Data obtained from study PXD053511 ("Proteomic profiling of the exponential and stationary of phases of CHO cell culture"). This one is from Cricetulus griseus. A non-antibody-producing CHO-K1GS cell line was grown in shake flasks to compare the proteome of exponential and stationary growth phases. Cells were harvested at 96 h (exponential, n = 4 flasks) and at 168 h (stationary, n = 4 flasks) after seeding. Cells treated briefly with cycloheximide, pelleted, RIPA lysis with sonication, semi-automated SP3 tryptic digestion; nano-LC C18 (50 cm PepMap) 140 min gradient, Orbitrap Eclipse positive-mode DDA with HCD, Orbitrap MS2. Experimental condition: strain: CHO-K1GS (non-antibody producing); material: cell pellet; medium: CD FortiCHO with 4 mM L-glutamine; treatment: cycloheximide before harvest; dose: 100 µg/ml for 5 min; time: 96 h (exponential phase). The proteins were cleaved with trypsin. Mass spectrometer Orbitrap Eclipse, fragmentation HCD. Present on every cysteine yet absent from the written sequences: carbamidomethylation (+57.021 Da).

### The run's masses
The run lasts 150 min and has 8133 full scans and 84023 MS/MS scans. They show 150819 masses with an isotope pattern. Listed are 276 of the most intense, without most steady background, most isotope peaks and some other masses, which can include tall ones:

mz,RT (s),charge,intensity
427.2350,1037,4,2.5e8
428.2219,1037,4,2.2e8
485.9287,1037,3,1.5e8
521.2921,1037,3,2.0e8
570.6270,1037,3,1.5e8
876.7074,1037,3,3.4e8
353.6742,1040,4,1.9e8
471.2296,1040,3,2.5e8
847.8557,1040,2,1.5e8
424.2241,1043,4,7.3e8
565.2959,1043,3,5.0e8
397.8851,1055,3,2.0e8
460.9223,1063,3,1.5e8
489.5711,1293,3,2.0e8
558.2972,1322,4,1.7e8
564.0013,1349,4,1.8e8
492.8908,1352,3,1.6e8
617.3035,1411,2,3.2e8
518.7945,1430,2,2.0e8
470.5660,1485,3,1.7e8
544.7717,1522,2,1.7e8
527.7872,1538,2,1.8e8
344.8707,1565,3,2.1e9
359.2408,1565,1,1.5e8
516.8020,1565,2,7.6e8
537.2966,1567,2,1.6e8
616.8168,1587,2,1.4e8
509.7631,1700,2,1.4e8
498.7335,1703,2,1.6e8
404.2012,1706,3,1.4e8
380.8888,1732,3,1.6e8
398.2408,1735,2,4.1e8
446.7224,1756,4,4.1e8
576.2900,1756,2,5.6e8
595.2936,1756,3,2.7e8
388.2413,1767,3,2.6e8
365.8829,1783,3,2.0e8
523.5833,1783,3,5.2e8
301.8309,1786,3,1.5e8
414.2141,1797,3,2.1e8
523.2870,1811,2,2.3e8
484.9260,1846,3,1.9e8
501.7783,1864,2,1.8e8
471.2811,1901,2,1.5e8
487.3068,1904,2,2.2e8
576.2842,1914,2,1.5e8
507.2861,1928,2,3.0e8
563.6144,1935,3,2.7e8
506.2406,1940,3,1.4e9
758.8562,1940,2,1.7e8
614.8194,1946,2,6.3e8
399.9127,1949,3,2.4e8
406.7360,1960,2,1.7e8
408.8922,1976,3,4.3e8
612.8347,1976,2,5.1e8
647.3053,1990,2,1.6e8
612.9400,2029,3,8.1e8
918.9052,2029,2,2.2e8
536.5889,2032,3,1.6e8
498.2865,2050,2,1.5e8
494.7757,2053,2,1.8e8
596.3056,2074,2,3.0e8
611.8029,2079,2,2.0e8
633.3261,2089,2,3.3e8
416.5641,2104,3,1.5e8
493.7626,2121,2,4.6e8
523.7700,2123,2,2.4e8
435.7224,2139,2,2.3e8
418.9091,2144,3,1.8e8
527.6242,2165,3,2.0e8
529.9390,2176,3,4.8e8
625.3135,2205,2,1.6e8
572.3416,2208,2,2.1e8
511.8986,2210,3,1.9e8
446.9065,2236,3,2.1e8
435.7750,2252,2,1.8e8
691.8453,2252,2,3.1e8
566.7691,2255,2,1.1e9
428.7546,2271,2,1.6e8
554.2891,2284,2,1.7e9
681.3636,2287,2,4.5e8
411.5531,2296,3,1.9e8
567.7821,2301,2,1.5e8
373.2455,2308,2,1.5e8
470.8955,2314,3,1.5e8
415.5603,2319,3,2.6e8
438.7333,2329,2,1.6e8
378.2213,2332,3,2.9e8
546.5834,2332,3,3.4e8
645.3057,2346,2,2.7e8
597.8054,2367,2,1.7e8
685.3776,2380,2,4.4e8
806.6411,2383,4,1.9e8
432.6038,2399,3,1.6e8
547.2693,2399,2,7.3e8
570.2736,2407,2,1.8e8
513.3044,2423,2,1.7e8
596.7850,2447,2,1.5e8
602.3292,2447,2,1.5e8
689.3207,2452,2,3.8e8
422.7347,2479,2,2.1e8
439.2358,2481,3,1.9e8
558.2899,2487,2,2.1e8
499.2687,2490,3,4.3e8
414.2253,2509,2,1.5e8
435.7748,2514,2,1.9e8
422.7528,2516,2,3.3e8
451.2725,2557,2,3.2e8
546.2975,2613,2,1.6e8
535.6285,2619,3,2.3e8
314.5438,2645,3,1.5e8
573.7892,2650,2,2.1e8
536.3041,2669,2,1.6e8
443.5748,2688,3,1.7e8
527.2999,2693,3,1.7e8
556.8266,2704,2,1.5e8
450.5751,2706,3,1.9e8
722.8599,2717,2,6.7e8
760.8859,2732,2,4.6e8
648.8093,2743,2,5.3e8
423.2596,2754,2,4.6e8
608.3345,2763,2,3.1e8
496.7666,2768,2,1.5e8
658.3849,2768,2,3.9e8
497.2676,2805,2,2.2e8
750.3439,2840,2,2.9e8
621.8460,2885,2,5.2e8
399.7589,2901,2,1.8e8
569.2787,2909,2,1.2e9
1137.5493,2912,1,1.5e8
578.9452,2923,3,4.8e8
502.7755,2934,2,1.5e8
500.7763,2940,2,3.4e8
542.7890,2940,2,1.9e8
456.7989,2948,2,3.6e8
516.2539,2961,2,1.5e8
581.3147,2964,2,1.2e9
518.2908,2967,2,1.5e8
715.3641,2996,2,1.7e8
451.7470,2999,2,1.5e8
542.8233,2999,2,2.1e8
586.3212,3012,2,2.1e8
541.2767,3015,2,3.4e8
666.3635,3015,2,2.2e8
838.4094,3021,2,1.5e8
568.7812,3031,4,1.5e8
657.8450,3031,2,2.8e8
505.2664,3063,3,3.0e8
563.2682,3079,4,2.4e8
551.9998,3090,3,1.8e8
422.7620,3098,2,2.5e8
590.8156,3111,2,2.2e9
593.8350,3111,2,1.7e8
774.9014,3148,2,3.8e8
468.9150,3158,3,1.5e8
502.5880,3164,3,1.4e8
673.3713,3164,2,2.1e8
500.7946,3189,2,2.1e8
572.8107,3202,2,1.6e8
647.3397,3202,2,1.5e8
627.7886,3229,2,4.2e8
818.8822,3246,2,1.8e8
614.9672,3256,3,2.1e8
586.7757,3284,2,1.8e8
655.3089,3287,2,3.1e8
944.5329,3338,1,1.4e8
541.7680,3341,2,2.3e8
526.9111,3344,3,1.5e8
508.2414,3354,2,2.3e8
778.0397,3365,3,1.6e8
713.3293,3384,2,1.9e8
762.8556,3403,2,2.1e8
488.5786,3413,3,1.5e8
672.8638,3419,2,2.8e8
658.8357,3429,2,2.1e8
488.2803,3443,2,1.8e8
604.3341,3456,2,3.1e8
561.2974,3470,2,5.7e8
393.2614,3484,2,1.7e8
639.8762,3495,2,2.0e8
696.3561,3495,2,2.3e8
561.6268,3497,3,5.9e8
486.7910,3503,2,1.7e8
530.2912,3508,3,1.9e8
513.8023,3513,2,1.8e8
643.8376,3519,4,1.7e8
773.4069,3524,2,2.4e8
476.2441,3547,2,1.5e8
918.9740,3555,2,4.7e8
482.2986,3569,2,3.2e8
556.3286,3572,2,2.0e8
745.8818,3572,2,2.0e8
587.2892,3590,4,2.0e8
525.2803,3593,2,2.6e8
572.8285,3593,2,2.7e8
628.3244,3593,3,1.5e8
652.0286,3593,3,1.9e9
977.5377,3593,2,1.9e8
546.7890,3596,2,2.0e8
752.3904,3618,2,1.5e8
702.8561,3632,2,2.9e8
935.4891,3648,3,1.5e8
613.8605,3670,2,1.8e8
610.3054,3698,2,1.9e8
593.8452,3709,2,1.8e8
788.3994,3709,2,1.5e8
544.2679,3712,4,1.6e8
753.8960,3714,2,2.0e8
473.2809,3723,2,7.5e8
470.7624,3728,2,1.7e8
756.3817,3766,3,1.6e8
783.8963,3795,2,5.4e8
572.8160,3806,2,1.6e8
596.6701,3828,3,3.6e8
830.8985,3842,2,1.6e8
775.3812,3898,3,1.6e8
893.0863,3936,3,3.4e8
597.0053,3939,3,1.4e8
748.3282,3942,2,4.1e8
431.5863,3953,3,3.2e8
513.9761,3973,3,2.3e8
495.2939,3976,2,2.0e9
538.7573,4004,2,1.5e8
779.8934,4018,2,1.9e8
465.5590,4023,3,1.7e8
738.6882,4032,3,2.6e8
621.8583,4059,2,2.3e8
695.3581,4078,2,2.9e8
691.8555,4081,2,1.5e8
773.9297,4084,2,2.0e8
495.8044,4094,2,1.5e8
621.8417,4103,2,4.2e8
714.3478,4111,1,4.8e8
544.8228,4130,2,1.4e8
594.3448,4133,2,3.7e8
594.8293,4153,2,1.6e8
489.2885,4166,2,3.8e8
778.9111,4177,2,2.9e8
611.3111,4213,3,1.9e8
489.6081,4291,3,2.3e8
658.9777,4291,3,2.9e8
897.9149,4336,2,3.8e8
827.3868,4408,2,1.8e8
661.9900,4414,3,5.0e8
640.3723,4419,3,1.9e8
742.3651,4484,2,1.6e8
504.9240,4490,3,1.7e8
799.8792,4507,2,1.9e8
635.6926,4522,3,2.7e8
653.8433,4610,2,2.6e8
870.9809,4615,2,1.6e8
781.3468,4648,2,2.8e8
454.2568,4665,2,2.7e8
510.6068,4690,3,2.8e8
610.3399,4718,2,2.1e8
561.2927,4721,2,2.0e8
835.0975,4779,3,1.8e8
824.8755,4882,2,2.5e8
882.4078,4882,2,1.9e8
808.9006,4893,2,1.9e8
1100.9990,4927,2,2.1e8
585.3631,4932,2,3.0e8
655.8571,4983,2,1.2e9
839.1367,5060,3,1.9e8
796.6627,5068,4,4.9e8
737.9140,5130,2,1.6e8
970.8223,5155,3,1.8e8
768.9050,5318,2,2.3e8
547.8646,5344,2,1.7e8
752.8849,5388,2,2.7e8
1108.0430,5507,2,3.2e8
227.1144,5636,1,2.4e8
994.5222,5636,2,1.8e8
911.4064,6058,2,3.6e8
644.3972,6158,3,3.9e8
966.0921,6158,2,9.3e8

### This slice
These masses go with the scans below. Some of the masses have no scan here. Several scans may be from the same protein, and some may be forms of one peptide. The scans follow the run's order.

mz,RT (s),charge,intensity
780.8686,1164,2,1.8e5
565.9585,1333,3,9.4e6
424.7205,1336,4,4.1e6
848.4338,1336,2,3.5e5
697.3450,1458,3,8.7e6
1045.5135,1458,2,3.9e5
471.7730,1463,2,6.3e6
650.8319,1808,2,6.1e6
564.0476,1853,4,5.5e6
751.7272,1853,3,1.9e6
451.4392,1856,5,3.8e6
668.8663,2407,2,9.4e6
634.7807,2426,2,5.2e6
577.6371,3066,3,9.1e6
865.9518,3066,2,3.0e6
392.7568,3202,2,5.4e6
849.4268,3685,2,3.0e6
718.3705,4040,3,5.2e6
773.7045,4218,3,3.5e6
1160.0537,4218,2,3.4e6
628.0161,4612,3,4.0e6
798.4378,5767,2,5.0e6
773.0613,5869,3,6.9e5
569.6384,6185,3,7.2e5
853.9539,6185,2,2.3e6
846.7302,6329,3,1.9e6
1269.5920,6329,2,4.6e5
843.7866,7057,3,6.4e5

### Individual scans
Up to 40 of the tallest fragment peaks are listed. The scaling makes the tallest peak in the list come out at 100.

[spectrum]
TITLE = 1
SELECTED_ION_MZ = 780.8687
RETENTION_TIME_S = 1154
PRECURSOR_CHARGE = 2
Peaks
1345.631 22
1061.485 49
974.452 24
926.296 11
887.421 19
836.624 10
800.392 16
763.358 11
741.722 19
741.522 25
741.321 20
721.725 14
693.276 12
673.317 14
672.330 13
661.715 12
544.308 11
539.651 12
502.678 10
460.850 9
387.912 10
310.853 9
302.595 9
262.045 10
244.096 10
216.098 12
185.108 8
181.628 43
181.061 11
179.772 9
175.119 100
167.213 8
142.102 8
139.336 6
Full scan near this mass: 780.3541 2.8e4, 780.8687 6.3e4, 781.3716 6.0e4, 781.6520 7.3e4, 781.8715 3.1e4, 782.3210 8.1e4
Shortlist:
1) SQGGGLSSSGAGEGQGPK | 90%
Protein: Bifunctional glutamate/proline--tRNA ligase (EPRS1, Q7SIA2)
Ions assigned: {"216.10": "b2", "672.33": "y7", "673.32": "y16²⁺", "800.39": "y9", "887.42": "y10", "974.45": "y11", "1061.49": "y12", "1345.63": "y16"}

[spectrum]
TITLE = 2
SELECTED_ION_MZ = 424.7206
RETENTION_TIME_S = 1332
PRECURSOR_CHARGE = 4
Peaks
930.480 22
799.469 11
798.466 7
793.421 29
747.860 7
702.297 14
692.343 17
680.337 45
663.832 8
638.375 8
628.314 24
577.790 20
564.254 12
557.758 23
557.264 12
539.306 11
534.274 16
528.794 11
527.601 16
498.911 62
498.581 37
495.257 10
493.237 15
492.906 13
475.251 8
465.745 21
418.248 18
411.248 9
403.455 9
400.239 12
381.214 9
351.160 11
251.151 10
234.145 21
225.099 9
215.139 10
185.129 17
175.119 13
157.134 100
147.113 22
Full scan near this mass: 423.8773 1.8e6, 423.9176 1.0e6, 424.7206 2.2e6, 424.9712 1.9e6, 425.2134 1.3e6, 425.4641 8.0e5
Shortlist:
1) AIQGATSHHLGQNFSK | 99%
Protein: Bifunctional glutamate/proline--tRNA ligase (EPRS1, Q7SIA2)
Ions assigned: {"147.11": "y1", "157.13": "a2", "185.13": "b2", "225.10": "int SH", "234.15": "y2", "251.15": "int HL", "381.21": "y3", "465.75": "y8²⁺", "495.26": "y4", "534.27": "y9²⁺", "577.79": "y10²⁺", "628.31": "y11²⁺", "663.83": "y12²⁺", "680.34": "y6", "692.34": "y13²⁺", "747.86": "y14-NH3²⁺", "793.42": "y7", "930.48": "y8"}

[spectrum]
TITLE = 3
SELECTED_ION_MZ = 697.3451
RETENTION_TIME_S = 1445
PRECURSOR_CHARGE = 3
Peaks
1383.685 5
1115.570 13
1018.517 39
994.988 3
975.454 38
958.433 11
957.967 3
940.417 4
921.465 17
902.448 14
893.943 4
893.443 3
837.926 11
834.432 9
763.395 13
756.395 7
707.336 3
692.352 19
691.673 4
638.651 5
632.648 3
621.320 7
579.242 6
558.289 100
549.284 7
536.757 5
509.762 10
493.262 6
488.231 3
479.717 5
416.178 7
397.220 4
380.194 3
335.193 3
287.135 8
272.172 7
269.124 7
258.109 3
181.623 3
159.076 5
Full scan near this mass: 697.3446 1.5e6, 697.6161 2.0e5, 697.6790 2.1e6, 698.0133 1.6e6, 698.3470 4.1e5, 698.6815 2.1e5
Shortlist:
1) TGQEYKPGNPPSAAAQSASTK | 99%
Protein: Bifunctional glutamate/proline--tRNA ligase (EPRS1, Q7SIA2)
Ions assigned: {"159.08": "b2", "258.11": "int QE", "269.12": "b3-H2O", "287.14": "b3", "335.19": "y3", "397.22": "int KPGN", "416.18": "b4", "479.72": "b9-NH3²⁺", "488.23": "b9²⁺", "493.26": "y5", "509.76": "y11²⁺", "536.76": "b10²⁺", "549.28": "y12-H2O²⁺", "558.29": "y12²⁺", "579.24": "b5", "621.32": "y6", "691.67": "p-NH3³⁺", "692.35": "y7", "707.34": "b6", "756.40": "y16²⁺", "763.40": "y8", "834.43": "y9", "837.93": "y17²⁺", "893.44": "y18-H2O²⁺", "893.94": "y18-H2O²⁺ M+1", "902.45": "y18²⁺", "921.47": "y10", "957.97": "y19-NH3²⁺", "958.43": "b9-NH3", "975.45": "b9", "994.99": "y20²⁺", "1018.52": "y11", "1115.57": "y12", "1383.69": "y15"}

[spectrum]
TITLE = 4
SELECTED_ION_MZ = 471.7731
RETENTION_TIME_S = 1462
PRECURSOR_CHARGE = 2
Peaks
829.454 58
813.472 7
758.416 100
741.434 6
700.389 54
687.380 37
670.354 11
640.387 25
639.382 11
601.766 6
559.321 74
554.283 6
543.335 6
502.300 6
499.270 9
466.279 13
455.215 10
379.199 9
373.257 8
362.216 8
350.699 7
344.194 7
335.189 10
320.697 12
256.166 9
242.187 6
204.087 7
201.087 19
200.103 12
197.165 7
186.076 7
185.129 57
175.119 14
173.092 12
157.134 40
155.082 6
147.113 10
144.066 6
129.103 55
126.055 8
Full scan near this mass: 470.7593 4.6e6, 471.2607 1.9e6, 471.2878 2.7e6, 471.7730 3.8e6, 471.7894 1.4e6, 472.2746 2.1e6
Shortlist:
1) IAAQGEVVR | 99%
Protein: Bifunctional glutamate/proline--tRNA ligase (EPRS1, Q7SIA2)
Ions assigned: {"157.13": "a2", "175.12": "y1", "185.13": "b2", "200.10": "int AQ", "256.17": "b3", "335.19": "y6-H2O²⁺", "344.19": "y6²⁺", "373.26": "y3", "502.30": "y4", "559.32": "y5", "670.35": "y6-NH3", "687.38": "y6", "758.42": "y7", "829.45": "y8"}

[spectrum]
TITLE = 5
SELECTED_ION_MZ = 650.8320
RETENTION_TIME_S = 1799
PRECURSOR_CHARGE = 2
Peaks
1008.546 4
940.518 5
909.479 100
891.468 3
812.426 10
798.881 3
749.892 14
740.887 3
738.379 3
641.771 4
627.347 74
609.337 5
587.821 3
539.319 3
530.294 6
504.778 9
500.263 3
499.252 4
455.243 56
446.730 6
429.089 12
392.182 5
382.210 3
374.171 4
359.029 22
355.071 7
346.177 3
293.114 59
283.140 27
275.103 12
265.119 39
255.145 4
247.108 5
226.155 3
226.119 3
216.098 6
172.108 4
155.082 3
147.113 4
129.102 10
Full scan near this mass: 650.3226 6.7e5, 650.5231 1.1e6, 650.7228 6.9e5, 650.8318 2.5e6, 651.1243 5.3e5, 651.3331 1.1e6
Shortlist:
1) EYVPGQPPASQK | 99%
Protein: Bifunctional glutamate/proline--tRNA ligase (EPRS1, Q7SIA2)
Ions assigned: {"129.10": "y1-H2O", "147.11": "y1", "155.08": "int PG", "216.10": "int SQ", "226.12": "int QP", "265.12": "a2", "275.10": "b2-H2O", "283.14": "int PGQ", "293.11": "b2", "374.17": "b3-H2O", "382.21": "int VPGQ", "392.18": "b3", "446.73": "y9-NH3²⁺", "455.24": "y9²⁺", "504.78": "y10²⁺", "530.29": "y5", "609.34": "y6-H2O", "627.35": "y6", "738.38": "y7-NH3", "812.43": "y8", "891.47": "y9-H2O", "909.48": "y9", "1008.55": "y10"}

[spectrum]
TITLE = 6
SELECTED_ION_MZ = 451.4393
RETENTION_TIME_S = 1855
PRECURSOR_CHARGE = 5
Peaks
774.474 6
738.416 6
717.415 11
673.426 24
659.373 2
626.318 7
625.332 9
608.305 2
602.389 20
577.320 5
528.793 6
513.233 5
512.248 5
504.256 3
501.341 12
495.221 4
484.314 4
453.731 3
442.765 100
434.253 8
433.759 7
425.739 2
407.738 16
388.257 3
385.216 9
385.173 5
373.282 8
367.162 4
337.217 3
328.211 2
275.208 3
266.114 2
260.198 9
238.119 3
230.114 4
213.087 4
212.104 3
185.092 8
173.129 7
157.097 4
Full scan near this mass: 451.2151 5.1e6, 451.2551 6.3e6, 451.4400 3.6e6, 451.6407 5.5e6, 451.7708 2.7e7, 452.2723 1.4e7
Shortlist:
1) SLTGIEYKPVSATGSEDKDKK | 60%
Protein: Bifunctional glutamate/proline--tRNA ligase (EPRS1, Q7SIA2), if the peptide is right
Ions assigned: {"173.13": "a2", "275.21": "y2", "453.73": "y8²⁺", "504.26": "y9²⁺"}
Likely interfering peptide: QTATQLLK, 2+, precursor 451.77. Ions: b2 230.11, y2 260.20, y3 373.28, y4 501.34, y5 602.39, y6 673.43, y7 774.47

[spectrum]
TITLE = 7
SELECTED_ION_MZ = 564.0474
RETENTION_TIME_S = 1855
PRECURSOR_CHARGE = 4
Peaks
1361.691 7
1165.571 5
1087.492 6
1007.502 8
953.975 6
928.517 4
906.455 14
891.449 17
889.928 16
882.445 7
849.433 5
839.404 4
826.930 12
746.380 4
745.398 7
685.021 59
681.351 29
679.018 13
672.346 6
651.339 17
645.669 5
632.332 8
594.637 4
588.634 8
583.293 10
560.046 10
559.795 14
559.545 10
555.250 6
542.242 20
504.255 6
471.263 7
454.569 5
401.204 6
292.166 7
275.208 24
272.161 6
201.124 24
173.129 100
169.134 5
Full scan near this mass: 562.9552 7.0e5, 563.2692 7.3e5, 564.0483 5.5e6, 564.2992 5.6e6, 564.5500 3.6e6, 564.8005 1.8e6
Shortlist:
1) SLTGIEYKPVSATGSEDKDKK | 99%
Protein: Bifunctional glutamate/proline--tRNA ligase (EPRS1, Q7SIA2)
Ions assigned: {"173.13": "a2", "201.12": "b2", "272.16": "int LTG", "275.21": "y2", "292.17": "int YK", "401.20": "int TGIE", "454.57": "y13³⁺", "504.26": "y9²⁺", "559.55": "p-H2O⁴⁺", "559.80": "p-NH3⁴⁺", "560.05": "p-NH3⁴⁺ M+1", "583.29": "y11²⁺", "594.64": "y16³⁺", "632.33": "y17³⁺", "651.34": "y18³⁺", "672.35": "y13-H2O²⁺", "681.35": "y13²⁺", "685.02": "y19³⁺", "745.40": "y14²⁺", "826.93": "y15²⁺", "849.43": "y7", "882.45": "y16-H2O²⁺", "891.45": "y16²⁺", "906.46": "y8", "1007.50": "y9", "1165.57": "y11", "1361.69": "y13"}

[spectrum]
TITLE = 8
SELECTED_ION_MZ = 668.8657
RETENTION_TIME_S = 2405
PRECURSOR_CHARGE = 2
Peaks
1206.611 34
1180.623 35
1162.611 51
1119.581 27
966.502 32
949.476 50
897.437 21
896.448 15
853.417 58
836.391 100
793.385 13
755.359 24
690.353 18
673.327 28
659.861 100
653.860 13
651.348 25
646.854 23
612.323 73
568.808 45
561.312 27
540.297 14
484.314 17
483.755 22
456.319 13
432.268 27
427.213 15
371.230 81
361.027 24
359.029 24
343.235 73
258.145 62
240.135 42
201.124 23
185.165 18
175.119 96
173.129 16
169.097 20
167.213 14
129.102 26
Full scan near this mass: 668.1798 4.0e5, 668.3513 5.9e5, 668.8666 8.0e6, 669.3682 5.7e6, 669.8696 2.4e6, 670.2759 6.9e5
Shortlist: not identified

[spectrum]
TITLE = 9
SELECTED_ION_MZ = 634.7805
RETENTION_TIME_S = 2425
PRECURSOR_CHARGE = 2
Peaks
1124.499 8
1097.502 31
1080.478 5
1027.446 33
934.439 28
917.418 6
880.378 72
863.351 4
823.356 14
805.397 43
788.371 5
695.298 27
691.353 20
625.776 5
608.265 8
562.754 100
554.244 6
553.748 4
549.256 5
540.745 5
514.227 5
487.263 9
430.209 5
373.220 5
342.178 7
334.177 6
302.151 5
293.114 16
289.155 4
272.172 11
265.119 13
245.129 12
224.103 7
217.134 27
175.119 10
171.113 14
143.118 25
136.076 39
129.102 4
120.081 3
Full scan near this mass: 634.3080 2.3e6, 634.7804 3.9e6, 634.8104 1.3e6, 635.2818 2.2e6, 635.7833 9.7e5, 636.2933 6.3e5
Shortlist:
1) GSPFGQSCCLR | 99%
Protein: Bifunctional glutamate/proline--tRNA ligase (EPRS1, Q7SIA2)
Ions assigned: {"120.08": "imm. F", "175.12": "y1", "217.13": "int PF-CO", "224.10": "b3-H2O", "245.13": "int PF", "302.15": "int PFG", "430.21": "int PFGQ", "514.23": "y8²⁺", "553.75": "y9-H2O²⁺", "554.24": "y9-NH3²⁺", "562.75": "y9²⁺", "608.27": "y4", "625.78": "p-H2O²⁺", "695.30": "y5", "823.36": "y6", "863.35": "y7-NH3", "880.38": "y7", "1027.45": "y8", "1124.50": "y9"}
Likely interfering peptide: AVYENGFNTPR, 2+, precursor 634.31. Ions: b2 171.11, y2 272.17, b3 334.18, y3 373.22, y4 487.26, y6 691.35, y7 805.40, y8 934.44, y9 1097.50

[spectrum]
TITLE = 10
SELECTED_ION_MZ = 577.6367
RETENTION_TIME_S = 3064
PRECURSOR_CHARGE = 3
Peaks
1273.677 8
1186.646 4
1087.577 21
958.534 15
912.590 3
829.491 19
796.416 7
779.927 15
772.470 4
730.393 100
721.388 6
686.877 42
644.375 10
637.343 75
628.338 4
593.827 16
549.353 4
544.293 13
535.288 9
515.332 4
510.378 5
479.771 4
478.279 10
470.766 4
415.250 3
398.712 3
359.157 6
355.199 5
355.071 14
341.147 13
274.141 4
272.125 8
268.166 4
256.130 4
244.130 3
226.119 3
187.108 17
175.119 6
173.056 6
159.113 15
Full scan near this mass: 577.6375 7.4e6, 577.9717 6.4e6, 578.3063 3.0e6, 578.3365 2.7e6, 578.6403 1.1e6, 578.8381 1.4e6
Shortlist:
1) GDVSVSVEEGKENLLR | 99%
Protein: Bifunctional glutamate/proline--tRNA ligase (EPRS1, Q7SIA2)
Ions assigned: {"159.11": "int VS-CO", "173.06": "b2", "175.12": "y1", "187.11": "int VS", "244.13": "a3", "256.13": "int SVS-H2O", "272.13": "b3", "274.14": "int SVS", "341.15": "b4-H2O", "359.16": "b4", "415.25": "y7²⁺", "470.77": "y8-H2O²⁺", "479.77": "y8²⁺", "515.33": "y4", "535.29": "y9-H2O²⁺", "544.29": "y9²⁺", "593.83": "y10²⁺", "628.34": "y11-H2O²⁺", "637.34": "y11²⁺", "644.38": "y5", "686.88": "y12²⁺", "721.39": "y13-H2O²⁺", "730.39": "y13²⁺", "772.47": "y6", "779.93": "y14²⁺", "829.49": "y7", "958.53": "y8", "1087.58": "y9", "1186.65": "y10", "1273.68": "y11"}

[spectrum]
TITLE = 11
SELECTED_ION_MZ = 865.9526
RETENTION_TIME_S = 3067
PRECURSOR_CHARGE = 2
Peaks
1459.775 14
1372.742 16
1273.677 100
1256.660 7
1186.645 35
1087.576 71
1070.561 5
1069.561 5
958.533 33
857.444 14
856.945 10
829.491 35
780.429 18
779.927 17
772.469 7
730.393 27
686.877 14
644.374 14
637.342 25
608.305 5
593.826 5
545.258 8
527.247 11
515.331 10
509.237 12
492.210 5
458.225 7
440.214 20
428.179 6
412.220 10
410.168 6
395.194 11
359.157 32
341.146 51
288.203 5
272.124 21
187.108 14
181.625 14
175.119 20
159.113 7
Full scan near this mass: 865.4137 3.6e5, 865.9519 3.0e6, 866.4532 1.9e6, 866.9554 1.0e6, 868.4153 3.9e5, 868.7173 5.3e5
The same neutral mass as scan 10, at another charge and at about the same time. Recurring here: that scan's y9, y10, y10²⁺, y11, y11²⁺, y12²⁺, y13²⁺ and y14²⁺.
Shortlist:
1) GDVSVSVEEGKENLLR | 99%
Protein: Bifunctional glutamate/proline--tRNA ligase (EPRS1, Q7SIA2)
Ions assigned: {"159.11": "int VS-CO", "175.12": "y1", "187.11": "int VS", "272.12": "b3", "288.20": "y2", "341.15": "b4-H2O", "359.16": "b4", "440.21": "b5-H2O", "458.23": "b5", "515.33": "y4", "527.25": "b6-H2O", "545.26": "b6", "593.83": "y10²⁺", "637.34": "y11²⁺", "644.37": "y5", "686.88": "y12²⁺", "730.39": "y13²⁺", "772.47": "y6", "779.93": "y14²⁺", "780.43": "y14²⁺ M+1", "829.49": "y7", "856.95": "p-H2O²⁺", "857.44": "p-NH3²⁺", "958.53": "y8", "1069.56": "y9-H2O", "1070.56": "y9-H2O M+1", "1087.58": "y9", "1186.65": "y10", "1256.66": "y11-NH3", "1273.68": "y11", "1372.74": "y12", "1459.78": "y13"}

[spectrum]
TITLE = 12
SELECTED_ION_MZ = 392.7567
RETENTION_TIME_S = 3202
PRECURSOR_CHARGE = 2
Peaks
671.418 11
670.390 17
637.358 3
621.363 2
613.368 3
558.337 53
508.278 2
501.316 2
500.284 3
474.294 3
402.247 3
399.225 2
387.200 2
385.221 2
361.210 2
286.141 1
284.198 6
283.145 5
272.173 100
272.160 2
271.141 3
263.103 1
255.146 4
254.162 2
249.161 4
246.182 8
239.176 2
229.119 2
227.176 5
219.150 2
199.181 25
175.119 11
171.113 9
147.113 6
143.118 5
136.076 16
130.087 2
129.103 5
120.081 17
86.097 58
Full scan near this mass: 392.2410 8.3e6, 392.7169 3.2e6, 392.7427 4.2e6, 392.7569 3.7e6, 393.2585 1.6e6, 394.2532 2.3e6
Shortlist:
1) LLGVNIR | 98%
Protein: Bifunctional glutamate/proline--tRNA ligase (EPRS1, Q7SIA2)
Ions assigned: {"86.10": "imm. L/I", "175.12": "y1", "199.18": "a2", "227.18": "b2", "271.14": "int GVN", "284.20": "b3", "385.22": "y3-NH3", "402.25": "y3", "501.32": "y4", "558.34": "y5", "671.42": "y6"}
Likely interfering peptide: IGLLDPR, 2+, precursor 392.24. Ions: b2 171.11, y2 272.17, y3 387.20, y4 500.28, y5 613.37, y6 670.39

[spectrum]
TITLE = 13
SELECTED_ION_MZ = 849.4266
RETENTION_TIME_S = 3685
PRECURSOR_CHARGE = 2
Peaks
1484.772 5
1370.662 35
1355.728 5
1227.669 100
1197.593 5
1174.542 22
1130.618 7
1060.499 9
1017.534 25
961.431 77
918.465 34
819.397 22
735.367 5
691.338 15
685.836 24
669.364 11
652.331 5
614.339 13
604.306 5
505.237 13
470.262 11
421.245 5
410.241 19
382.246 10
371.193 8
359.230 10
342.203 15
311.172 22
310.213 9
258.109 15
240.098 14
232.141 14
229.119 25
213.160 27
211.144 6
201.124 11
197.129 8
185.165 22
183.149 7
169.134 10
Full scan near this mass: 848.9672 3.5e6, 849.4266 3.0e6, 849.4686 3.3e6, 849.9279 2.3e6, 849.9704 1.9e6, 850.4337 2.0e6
Shortlist:
1) EVVPVNVPEAQEEMK | 90%
Protein: Bifunctional glutamate/proline--tRNA ligase (EPRS1, Q7SIA2)
Ions assigned: {"201.12": "a2", "229.12": "b2", "311.17": "int PVN", "410.24": "int VPVN", "685.84": "y12²⁺", "735.37": "y13²⁺", "961.43": "y8", "1017.53": "b10-NH3", "1060.50": "y9", "1174.54": "y10", "1370.66": "y12"}
Likely interfering peptide: VLEQPIVVQSVGTDGR, 2+, precursor 848.97. Ions: b2 213.16, y2 232.14, b3 342.20, b4 470.26, y5 505.24, y6 604.31, y7 691.34, y8 819.40, y9 918.47, y11 1130.62, y12 1227.67, y13 1355.73, y14 1484.77

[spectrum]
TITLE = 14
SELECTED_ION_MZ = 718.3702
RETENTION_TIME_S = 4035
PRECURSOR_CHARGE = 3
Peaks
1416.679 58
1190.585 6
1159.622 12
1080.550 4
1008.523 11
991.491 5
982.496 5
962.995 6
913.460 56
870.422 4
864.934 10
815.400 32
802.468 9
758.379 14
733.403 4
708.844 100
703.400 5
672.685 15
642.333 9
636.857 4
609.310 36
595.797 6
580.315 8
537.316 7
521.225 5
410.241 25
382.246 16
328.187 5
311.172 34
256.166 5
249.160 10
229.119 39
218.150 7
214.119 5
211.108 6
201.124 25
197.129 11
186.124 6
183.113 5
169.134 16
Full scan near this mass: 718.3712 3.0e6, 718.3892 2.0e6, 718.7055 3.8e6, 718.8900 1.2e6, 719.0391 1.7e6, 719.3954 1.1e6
Against scan 13, the neutral mass is about 455.25 Da heavier. Shared peaks include scan 13's b2. Moved by the same mass, divided by the ion's charge: that scan's y8 to 1416.68 (y12 here), y12²⁺ to 913.46 (y16²⁺ here), y13²⁺ to 963.00 (y17²⁺ here).
Shortlist:
1) EVVPVNVPEAQEEMKEVAR | 99%
Protein: Bifunctional glutamate/proline--tRNA ligase (EPRS1, Q7SIA2)
Ions assigned: {"169.13": "int VP-CO", "186.12": "int VN-CO", "197.13": "int VP", "201.12": "a2", "211.11": "b2-H2O", "214.12": "int VN", "229.12": "b2", "311.17": "int PVN", "328.19": "b3", "410.24": "int VPVN", "595.80": "y10²⁺", "609.31": "y16³⁺", "642.33": "y17³⁺", "708.84": "y12²⁺", "733.40": "y6", "758.38": "y13²⁺", "815.40": "y14²⁺", "864.93": "y15²⁺", "913.46": "y16²⁺", "963.00": "y17²⁺", "991.49": "y8", "1190.59": "y10", "1416.68": "y12"}

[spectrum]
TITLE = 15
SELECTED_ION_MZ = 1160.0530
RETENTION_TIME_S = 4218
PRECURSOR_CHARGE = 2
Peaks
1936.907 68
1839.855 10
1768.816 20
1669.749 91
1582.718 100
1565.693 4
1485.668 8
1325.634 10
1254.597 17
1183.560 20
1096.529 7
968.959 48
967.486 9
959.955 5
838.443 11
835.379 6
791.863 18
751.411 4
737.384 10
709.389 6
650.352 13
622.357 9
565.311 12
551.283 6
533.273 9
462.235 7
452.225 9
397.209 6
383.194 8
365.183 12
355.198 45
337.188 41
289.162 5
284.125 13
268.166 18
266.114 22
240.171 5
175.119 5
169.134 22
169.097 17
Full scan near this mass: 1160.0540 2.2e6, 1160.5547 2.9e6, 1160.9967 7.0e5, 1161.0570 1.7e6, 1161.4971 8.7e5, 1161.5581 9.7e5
Shortlist:
1) EGPVPAVSPCAASEESSVLYNR | 99%
Protein: Bifunctional glutamate/proline--tRNA ligase (EPRS1, Q7SIA2)
Ions assigned: {"169.10": "int PA", "175.12": "y1", "266.11": "b3-H2O", "268.17": "int VPA", "284.13": "b3", "289.16": "y2", "355.20": "a4", "365.18": "b4-H2O", "383.19": "b4", "452.23": "y3", "462.24": "b5-H2O", "533.27": "b6-H2O", "551.28": "b6", "565.31": "y4", "622.36": "a7", "650.35": "b7", "709.39": "a8", "737.38": "b8", "751.41": "y6", "791.86": "y14²⁺", "835.38": "y15²⁺", "838.44": "y7", "959.96": "y18-H2O²⁺", "967.49": "y8", "968.96": "y18²⁺", "1096.53": "y9", "1183.56": "y10", "1254.60": "y11", "1325.63": "y12", "1485.67": "y13", "1565.69": "y14-NH3", "1582.72": "y14", "1669.75": "y15", "1768.82": "y16", "1839.86": "y17", "1936.91": "y18"}

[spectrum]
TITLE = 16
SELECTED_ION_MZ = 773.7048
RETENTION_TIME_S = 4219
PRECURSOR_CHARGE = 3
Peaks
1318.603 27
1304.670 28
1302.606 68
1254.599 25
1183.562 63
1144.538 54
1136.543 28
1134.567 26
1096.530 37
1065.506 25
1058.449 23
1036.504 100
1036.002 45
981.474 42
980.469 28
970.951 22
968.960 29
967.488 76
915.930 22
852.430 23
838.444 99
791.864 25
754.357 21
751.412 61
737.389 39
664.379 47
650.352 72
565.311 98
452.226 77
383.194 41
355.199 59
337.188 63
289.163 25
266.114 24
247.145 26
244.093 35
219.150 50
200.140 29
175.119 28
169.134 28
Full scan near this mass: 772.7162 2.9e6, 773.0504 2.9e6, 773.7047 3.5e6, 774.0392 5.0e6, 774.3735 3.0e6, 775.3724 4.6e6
Same neutral mass as scan 15, at another charge and at about the same time. Shared peaks include that scan's y6, y7, y8, y9, y10, y11, y14²⁺ and y18²⁺.
Shortlist:
1) EGPVPAVSPCAASEESSVLYNR | 99%
Protein: Bifunctional glutamate/proline--tRNA ligase (EPRS1, Q7SIA2)
Ions assigned: {"175.12": "y1", "266.11": "b3-H2O", "289.16": "y2", "355.20": "a4", "383.19": "b4", "452.23": "y3", "565.31": "y4", "650.35": "b7", "664.38": "y5", "737.39": "b8", "751.41": "y6", "791.86": "y14²⁺", "838.44": "y7", "967.49": "y8", "968.96": "y18²⁺", "1065.51": "b11", "1096.53": "y9", "1136.54": "b12", "1183.56": "y10", "1254.60": "y11"}

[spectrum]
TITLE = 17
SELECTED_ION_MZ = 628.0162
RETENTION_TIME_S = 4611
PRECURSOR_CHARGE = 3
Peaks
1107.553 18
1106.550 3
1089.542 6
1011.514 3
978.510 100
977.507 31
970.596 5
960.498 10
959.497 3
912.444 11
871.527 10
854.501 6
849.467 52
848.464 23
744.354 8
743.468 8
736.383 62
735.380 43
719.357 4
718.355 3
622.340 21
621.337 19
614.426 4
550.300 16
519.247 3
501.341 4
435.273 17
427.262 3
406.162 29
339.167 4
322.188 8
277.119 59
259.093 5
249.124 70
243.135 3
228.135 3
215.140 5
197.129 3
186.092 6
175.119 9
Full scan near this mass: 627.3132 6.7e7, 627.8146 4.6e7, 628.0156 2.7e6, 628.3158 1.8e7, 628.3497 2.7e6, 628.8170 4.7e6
Shortlist:
1) ASKDQVDPAVQELLQLK | 90%
Protein: Bifunctional glutamate/proline--tRNA ligase (EPRS1, Q7SIA2)
Ions assigned: {"427.26": "y7-H2O²⁺", "501.34": "y4", "614.43": "y5", "622.34": "p-NH3³⁺", "743.47": "y6", "744.35": "b7", "854.50": "y7-NH3", "871.53": "y7", "912.44": "b9", "970.60": "y8", "1011.51": "b10"}
Likely interfering peptide: FEELNADLFR, 2+, precursor 627.31. Ions: y1 175.12, b2 277.12, y2 322.19, b3 406.16, y3 435.27, b4 519.25, y4 550.30, y5 621.34, y6 735.38, y7 848.46, y8 977.51, y9 1106.55

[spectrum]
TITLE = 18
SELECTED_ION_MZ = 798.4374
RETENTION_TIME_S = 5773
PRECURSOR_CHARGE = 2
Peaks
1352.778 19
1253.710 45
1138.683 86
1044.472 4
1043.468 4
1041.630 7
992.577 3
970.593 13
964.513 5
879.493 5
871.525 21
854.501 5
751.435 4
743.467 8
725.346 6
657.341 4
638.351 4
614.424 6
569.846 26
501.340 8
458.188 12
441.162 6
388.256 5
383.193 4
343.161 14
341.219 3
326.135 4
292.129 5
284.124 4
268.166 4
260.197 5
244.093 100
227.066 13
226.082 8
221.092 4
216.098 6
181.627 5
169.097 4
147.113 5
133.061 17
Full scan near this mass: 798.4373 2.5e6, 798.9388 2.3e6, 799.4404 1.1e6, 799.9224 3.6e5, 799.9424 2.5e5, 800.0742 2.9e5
Relative to scan 17, the neutral mass is about 286.17 Da lighter. Recurring here: scan 17's y4, y5, y6, y7 and y8. Shifted by that mass: that scan's b7 to 458.19 (b4 here), b10 to 725.35 (b7 here).
Shortlist:
1) DQVDPAVQELLQLK | 99%
Protein: Bifunctional glutamate/proline--tRNA ligase (EPRS1, Q7SIA2)
Ions assigned: {"147.11": "y1", "169.10": "int PA", "216.10": "a2", "226.08": "b2-H2O", "227.07": "b2-NH3", "244.09": "b2", "260.20": "y2", "268.17": "int PAV", "284.12": "int DPA", "326.14": "b3-NH3", "343.16": "b3", "383.19": "int VDPA", "388.26": "y3", "441.16": "b4-NH3", "458.19": "b4", "501.34": "y4", "569.85": "y10²⁺", "614.42": "y5", "638.35": "int PAVQEL", "725.35": "b7", "743.47": "y6", "854.50": "y7-NH3", "871.53": "y7", "970.59": "y8", "1041.63": "y9", "1138.68": "y10", "1253.71": "y11", "1352.78": "y12"}

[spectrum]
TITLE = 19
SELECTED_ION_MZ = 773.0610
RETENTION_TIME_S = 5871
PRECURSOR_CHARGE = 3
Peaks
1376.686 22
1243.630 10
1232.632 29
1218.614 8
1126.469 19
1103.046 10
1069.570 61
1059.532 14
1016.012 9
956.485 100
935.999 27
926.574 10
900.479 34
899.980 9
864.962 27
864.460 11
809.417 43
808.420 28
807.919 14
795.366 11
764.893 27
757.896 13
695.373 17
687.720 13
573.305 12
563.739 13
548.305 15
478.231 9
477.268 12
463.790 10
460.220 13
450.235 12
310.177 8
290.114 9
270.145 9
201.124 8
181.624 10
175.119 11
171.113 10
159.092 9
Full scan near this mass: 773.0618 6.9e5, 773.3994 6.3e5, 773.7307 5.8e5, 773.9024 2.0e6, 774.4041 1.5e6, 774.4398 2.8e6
Shortlist:
1) LSSCAALTSALTELNHCLSLR | 90%
Protein: Bifunctional glutamate/proline--tRNA ligase (EPRS1, Q7SIA2)
Ions assigned: {"175.12": "y1", "201.12": "b2", "270.15": "b3-H2O", "450.24": "y7²⁺", "807.92": "y14²⁺", "864.46": "y15²⁺", "899.98": "y16²⁺"}
Likely interfering peptide: GLGSYLFNFASAATK, 2+, precursor 773.90. Ions: b2 171.11, y5 477.27, b5 478.23, y6 548.31, y7 695.37, y8 809.42, y9 956.49, y10 1069.57, y11 1232.63, y13 1376.69

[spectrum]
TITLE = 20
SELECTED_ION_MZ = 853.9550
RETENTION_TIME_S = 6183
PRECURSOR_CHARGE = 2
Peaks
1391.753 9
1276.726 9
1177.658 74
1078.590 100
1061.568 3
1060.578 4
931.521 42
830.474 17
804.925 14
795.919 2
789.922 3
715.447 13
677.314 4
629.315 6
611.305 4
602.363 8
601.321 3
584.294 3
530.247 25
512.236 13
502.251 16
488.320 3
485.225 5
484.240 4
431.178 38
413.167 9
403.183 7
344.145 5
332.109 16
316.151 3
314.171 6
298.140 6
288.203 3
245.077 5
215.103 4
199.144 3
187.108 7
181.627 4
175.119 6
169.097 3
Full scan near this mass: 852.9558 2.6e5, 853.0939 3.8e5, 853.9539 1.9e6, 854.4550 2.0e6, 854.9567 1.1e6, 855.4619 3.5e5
Shortlist:
1) VSEDVVFTDINSILR | 99%
Protein: Bifunctional glutamate/proline--tRNA ligase (EPRS1, Q7SIA2)
Ions assigned: {"169.10": "b2-H2O", "175.12": "y1", "187.11": "b2", "199.14": "int VV", "215.10": "int DV", "245.08": "int ED", "288.20": "y2", "298.14": "b3-H2O", "314.17": "int DVV", "316.15": "b3", "332.11": "int SED", "344.15": "int EDV", "403.18": "a4", "413.17": "b4-H2O", "431.18": "b4", "488.32": "y4", "502.25": "a5", "512.24": "b5-H2O", "530.25": "b5", "601.32": "a6", "602.36": "y5", "611.31": "b6-H2O", "629.32": "b6", "715.45": "y6", "830.47": "y7", "931.52": "y8", "1060.58": "y9-H2O", "1061.57": "y9-NH3", "1078.59": "y9", "1177.66": "y10", "1276.73": "y11", "1391.75": "y12"}

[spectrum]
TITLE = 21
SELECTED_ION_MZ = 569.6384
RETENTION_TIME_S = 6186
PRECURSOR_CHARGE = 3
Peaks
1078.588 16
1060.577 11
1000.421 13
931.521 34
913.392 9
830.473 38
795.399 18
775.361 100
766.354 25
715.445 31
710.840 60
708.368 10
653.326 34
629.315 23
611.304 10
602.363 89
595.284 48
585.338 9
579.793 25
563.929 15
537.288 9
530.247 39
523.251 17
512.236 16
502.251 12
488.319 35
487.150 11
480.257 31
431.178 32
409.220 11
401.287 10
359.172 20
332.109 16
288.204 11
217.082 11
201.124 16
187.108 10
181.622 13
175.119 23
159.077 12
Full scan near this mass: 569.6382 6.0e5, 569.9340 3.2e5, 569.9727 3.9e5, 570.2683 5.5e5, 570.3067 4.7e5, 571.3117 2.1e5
Same neutral mass as scan 20, in a different charge state and at about the same time. Shared peaks include scan 20's y1, y2, y4, y5, y6, y7, y8 and y9.
Shortlist:
1) VSEDVVFTDINSILR | 99%
Protein: Bifunctional glutamate/proline--tRNA ligase (EPRS1, Q7SIA2)
Ions assigned: {"175.12": "y1", "187.11": "b2", "201.12": "int SI", "217.08": "int SE", "288.20": "y2", "332.11": "int SED", "401.29": "y3", "431.18": "b4", "488.32": "y4", "502.25": "a5", "512.24": "b5-H2O", "530.25": "b5", "585.34": "y5-NH3", "602.36": "y5", "611.30": "b6-H2O", "629.32": "b6", "715.45": "y6", "830.47": "y7", "931.52": "y8", "1060.58": "y9-H2O", "1078.59": "y9"}

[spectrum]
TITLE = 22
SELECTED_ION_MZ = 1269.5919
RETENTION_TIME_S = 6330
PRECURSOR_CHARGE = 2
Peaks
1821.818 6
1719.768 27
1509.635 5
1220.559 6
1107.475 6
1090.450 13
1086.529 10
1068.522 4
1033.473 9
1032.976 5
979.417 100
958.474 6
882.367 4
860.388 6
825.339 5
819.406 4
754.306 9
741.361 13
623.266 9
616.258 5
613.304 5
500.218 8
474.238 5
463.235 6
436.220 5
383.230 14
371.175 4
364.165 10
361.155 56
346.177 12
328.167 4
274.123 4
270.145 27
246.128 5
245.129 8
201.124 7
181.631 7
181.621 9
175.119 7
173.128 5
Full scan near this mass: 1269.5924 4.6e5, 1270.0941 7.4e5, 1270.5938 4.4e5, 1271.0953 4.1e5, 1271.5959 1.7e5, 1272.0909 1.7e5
Shortlist:
1) SLCIPFTPLCELQPGAMCVCGK | 99%
Protein: Bifunctional glutamate/proline--tRNA ligase (EPRS1, Q7SIA2)
Ions assigned: {"173.13": "a2", "201.12": "b2", "245.13": "int PF", "246.13": "int LC-CO", "274.12": "int LC", "328.17": "int PFT-H2O", "346.18": "int PFT", "361.16": "b3", "364.17": "y3", "371.18": "int CIP", "463.24": "y4", "474.24": "b4", "500.22": "int PLCE", "613.30": "int PLCEL", "616.26": "int PGAMCV", "623.27": "y5", "741.36": "int PLCELQ", "754.31": "y6", "819.41": "b7", "825.34": "y7", "860.39": "y15²⁺", "882.37": "y8", "979.42": "y9", "1032.98": "y18²⁺", "1033.47": "y18²⁺ M+1", "1090.45": "y10-NH3", "1107.48": "y10", "1220.56": "y11", "1509.64": "y13", "1719.77": "y15"}

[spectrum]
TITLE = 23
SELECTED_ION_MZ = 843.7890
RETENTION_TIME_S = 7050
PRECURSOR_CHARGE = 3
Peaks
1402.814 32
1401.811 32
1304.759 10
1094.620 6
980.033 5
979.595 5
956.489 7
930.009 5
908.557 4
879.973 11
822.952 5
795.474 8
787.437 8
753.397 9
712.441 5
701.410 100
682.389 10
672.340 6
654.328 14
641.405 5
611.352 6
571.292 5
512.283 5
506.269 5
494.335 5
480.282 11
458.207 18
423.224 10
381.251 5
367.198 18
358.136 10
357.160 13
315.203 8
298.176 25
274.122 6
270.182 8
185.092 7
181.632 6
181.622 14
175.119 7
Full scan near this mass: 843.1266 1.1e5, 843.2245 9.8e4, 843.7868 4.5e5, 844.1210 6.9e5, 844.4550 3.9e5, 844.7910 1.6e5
Shortlist:
1) [Acetyl]-AALCLTVNAGDPPLDALLAVEHVK | 99%
Protein: Bifunctional glutamate/proline--tRNA ligase (EPRS1, Q7SIA2)
Ions assigned: {"185.09": "b2", "270.18": "a3", "274.12": "int LC", "298.18": "b3", "358.14": "int NAGD", "423.22": "int DPPL", "458.21": "b4", "512.28": "y4", "571.29": "b5", "611.35": "y5", "654.33": "b6-H2O", "672.34": "b6", "682.39": "y6", "701.41": "y13²⁺", "753.40": "b7-H2O", "787.44": "y15²⁺", "795.47": "y7", "822.95": "y16²⁺", "879.97": "y17²⁺", "908.56": "y8", "956.49": "b9", "979.60": "y9", "980.03": "y19²⁺", "1094.62": "y10", "1304.76": "y12", "1401.81": "y13", "1402.81": "y13 M+1"}

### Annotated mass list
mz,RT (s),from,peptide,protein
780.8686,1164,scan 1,SQGGGLSSSGAGEGQGPK,EPRS1
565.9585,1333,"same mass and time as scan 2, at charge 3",AIQGATSHHLGQNFSK,EPRS1
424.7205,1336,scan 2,AIQGATSHHLGQNFSK,EPRS1
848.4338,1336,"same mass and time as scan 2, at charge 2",AIQGATSHHLGQNFSK,EPRS1
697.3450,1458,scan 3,TGQEYKPGNPPSAAAQSASTK,EPRS1
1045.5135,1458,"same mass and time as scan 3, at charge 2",TGQEYKPGNPPSAAAQSASTK,EPRS1
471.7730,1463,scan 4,IAAQGEVVR,EPRS1
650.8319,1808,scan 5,EYVPGQPPASQK,EPRS1
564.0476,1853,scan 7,SLTGIEYKPVSATGSEDKDKK,EPRS1
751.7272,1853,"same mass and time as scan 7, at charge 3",SLTGIEYKPVSATGSEDKDKK,EPRS1
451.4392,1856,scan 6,SLTGIEYKPVSATGSEDKDKK (uncertain),"EPRS1, if the peptide is right"
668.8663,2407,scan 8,no label,-
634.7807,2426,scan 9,GSPFGQSCCLR,EPRS1
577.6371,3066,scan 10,GDVSVSVEEGKENLLR,EPRS1
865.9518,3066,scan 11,GDVSVSVEEGKENLLR,EPRS1
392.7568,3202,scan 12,LLGVNIR,EPRS1
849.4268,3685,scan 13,EVVPVNVPEAQEEMK,EPRS1
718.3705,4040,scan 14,EVVPVNVPEAQEEMKEVAR,EPRS1
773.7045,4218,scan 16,EGPVPAVSPCAASEESSVLYNR,EPRS1
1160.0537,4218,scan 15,EGPVPAVSPCAASEESSVLYNR,EPRS1
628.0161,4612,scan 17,ASKDQVDPAVQELLQLK,EPRS1
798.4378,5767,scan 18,DQVDPAVQELLQLK,EPRS1
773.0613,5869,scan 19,LSSCAALTSALTELNHCLSLR,EPRS1
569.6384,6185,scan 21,VSEDVVFTDINSILR,EPRS1
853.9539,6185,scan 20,VSEDVVFTDINSILR,EPRS1
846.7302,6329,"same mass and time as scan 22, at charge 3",SLCIPFTPLCELQPGAMCVCGK,EPRS1
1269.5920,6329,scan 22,SLCIPFTPLCELQPGAMCVCGK,EPRS1
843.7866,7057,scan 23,[Acetyl]-AALCLTVNAGDPPLDALLAVEHVK,EPRS1

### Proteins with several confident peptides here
- Scans 1, 2, 3, 4, 5, 7, 9, 10, 11, 12, 13, 14, 15, 16, 17, 18, 19, 20, 21, 22 and 23: 18 peptides of Bifunctional glutamate/proline--tRNA ligase (EPRS1, Q7SIA2). These scans cover residues 2-56, 89-109, 329-339, 514-532, 734-755, 794-814, 829-837, 870-881, 922-938, 943-963, 991-1008, 1234-1249, 1333-1339 and 1477-1498 of its 1511 residues. Scan 6 may belong here too.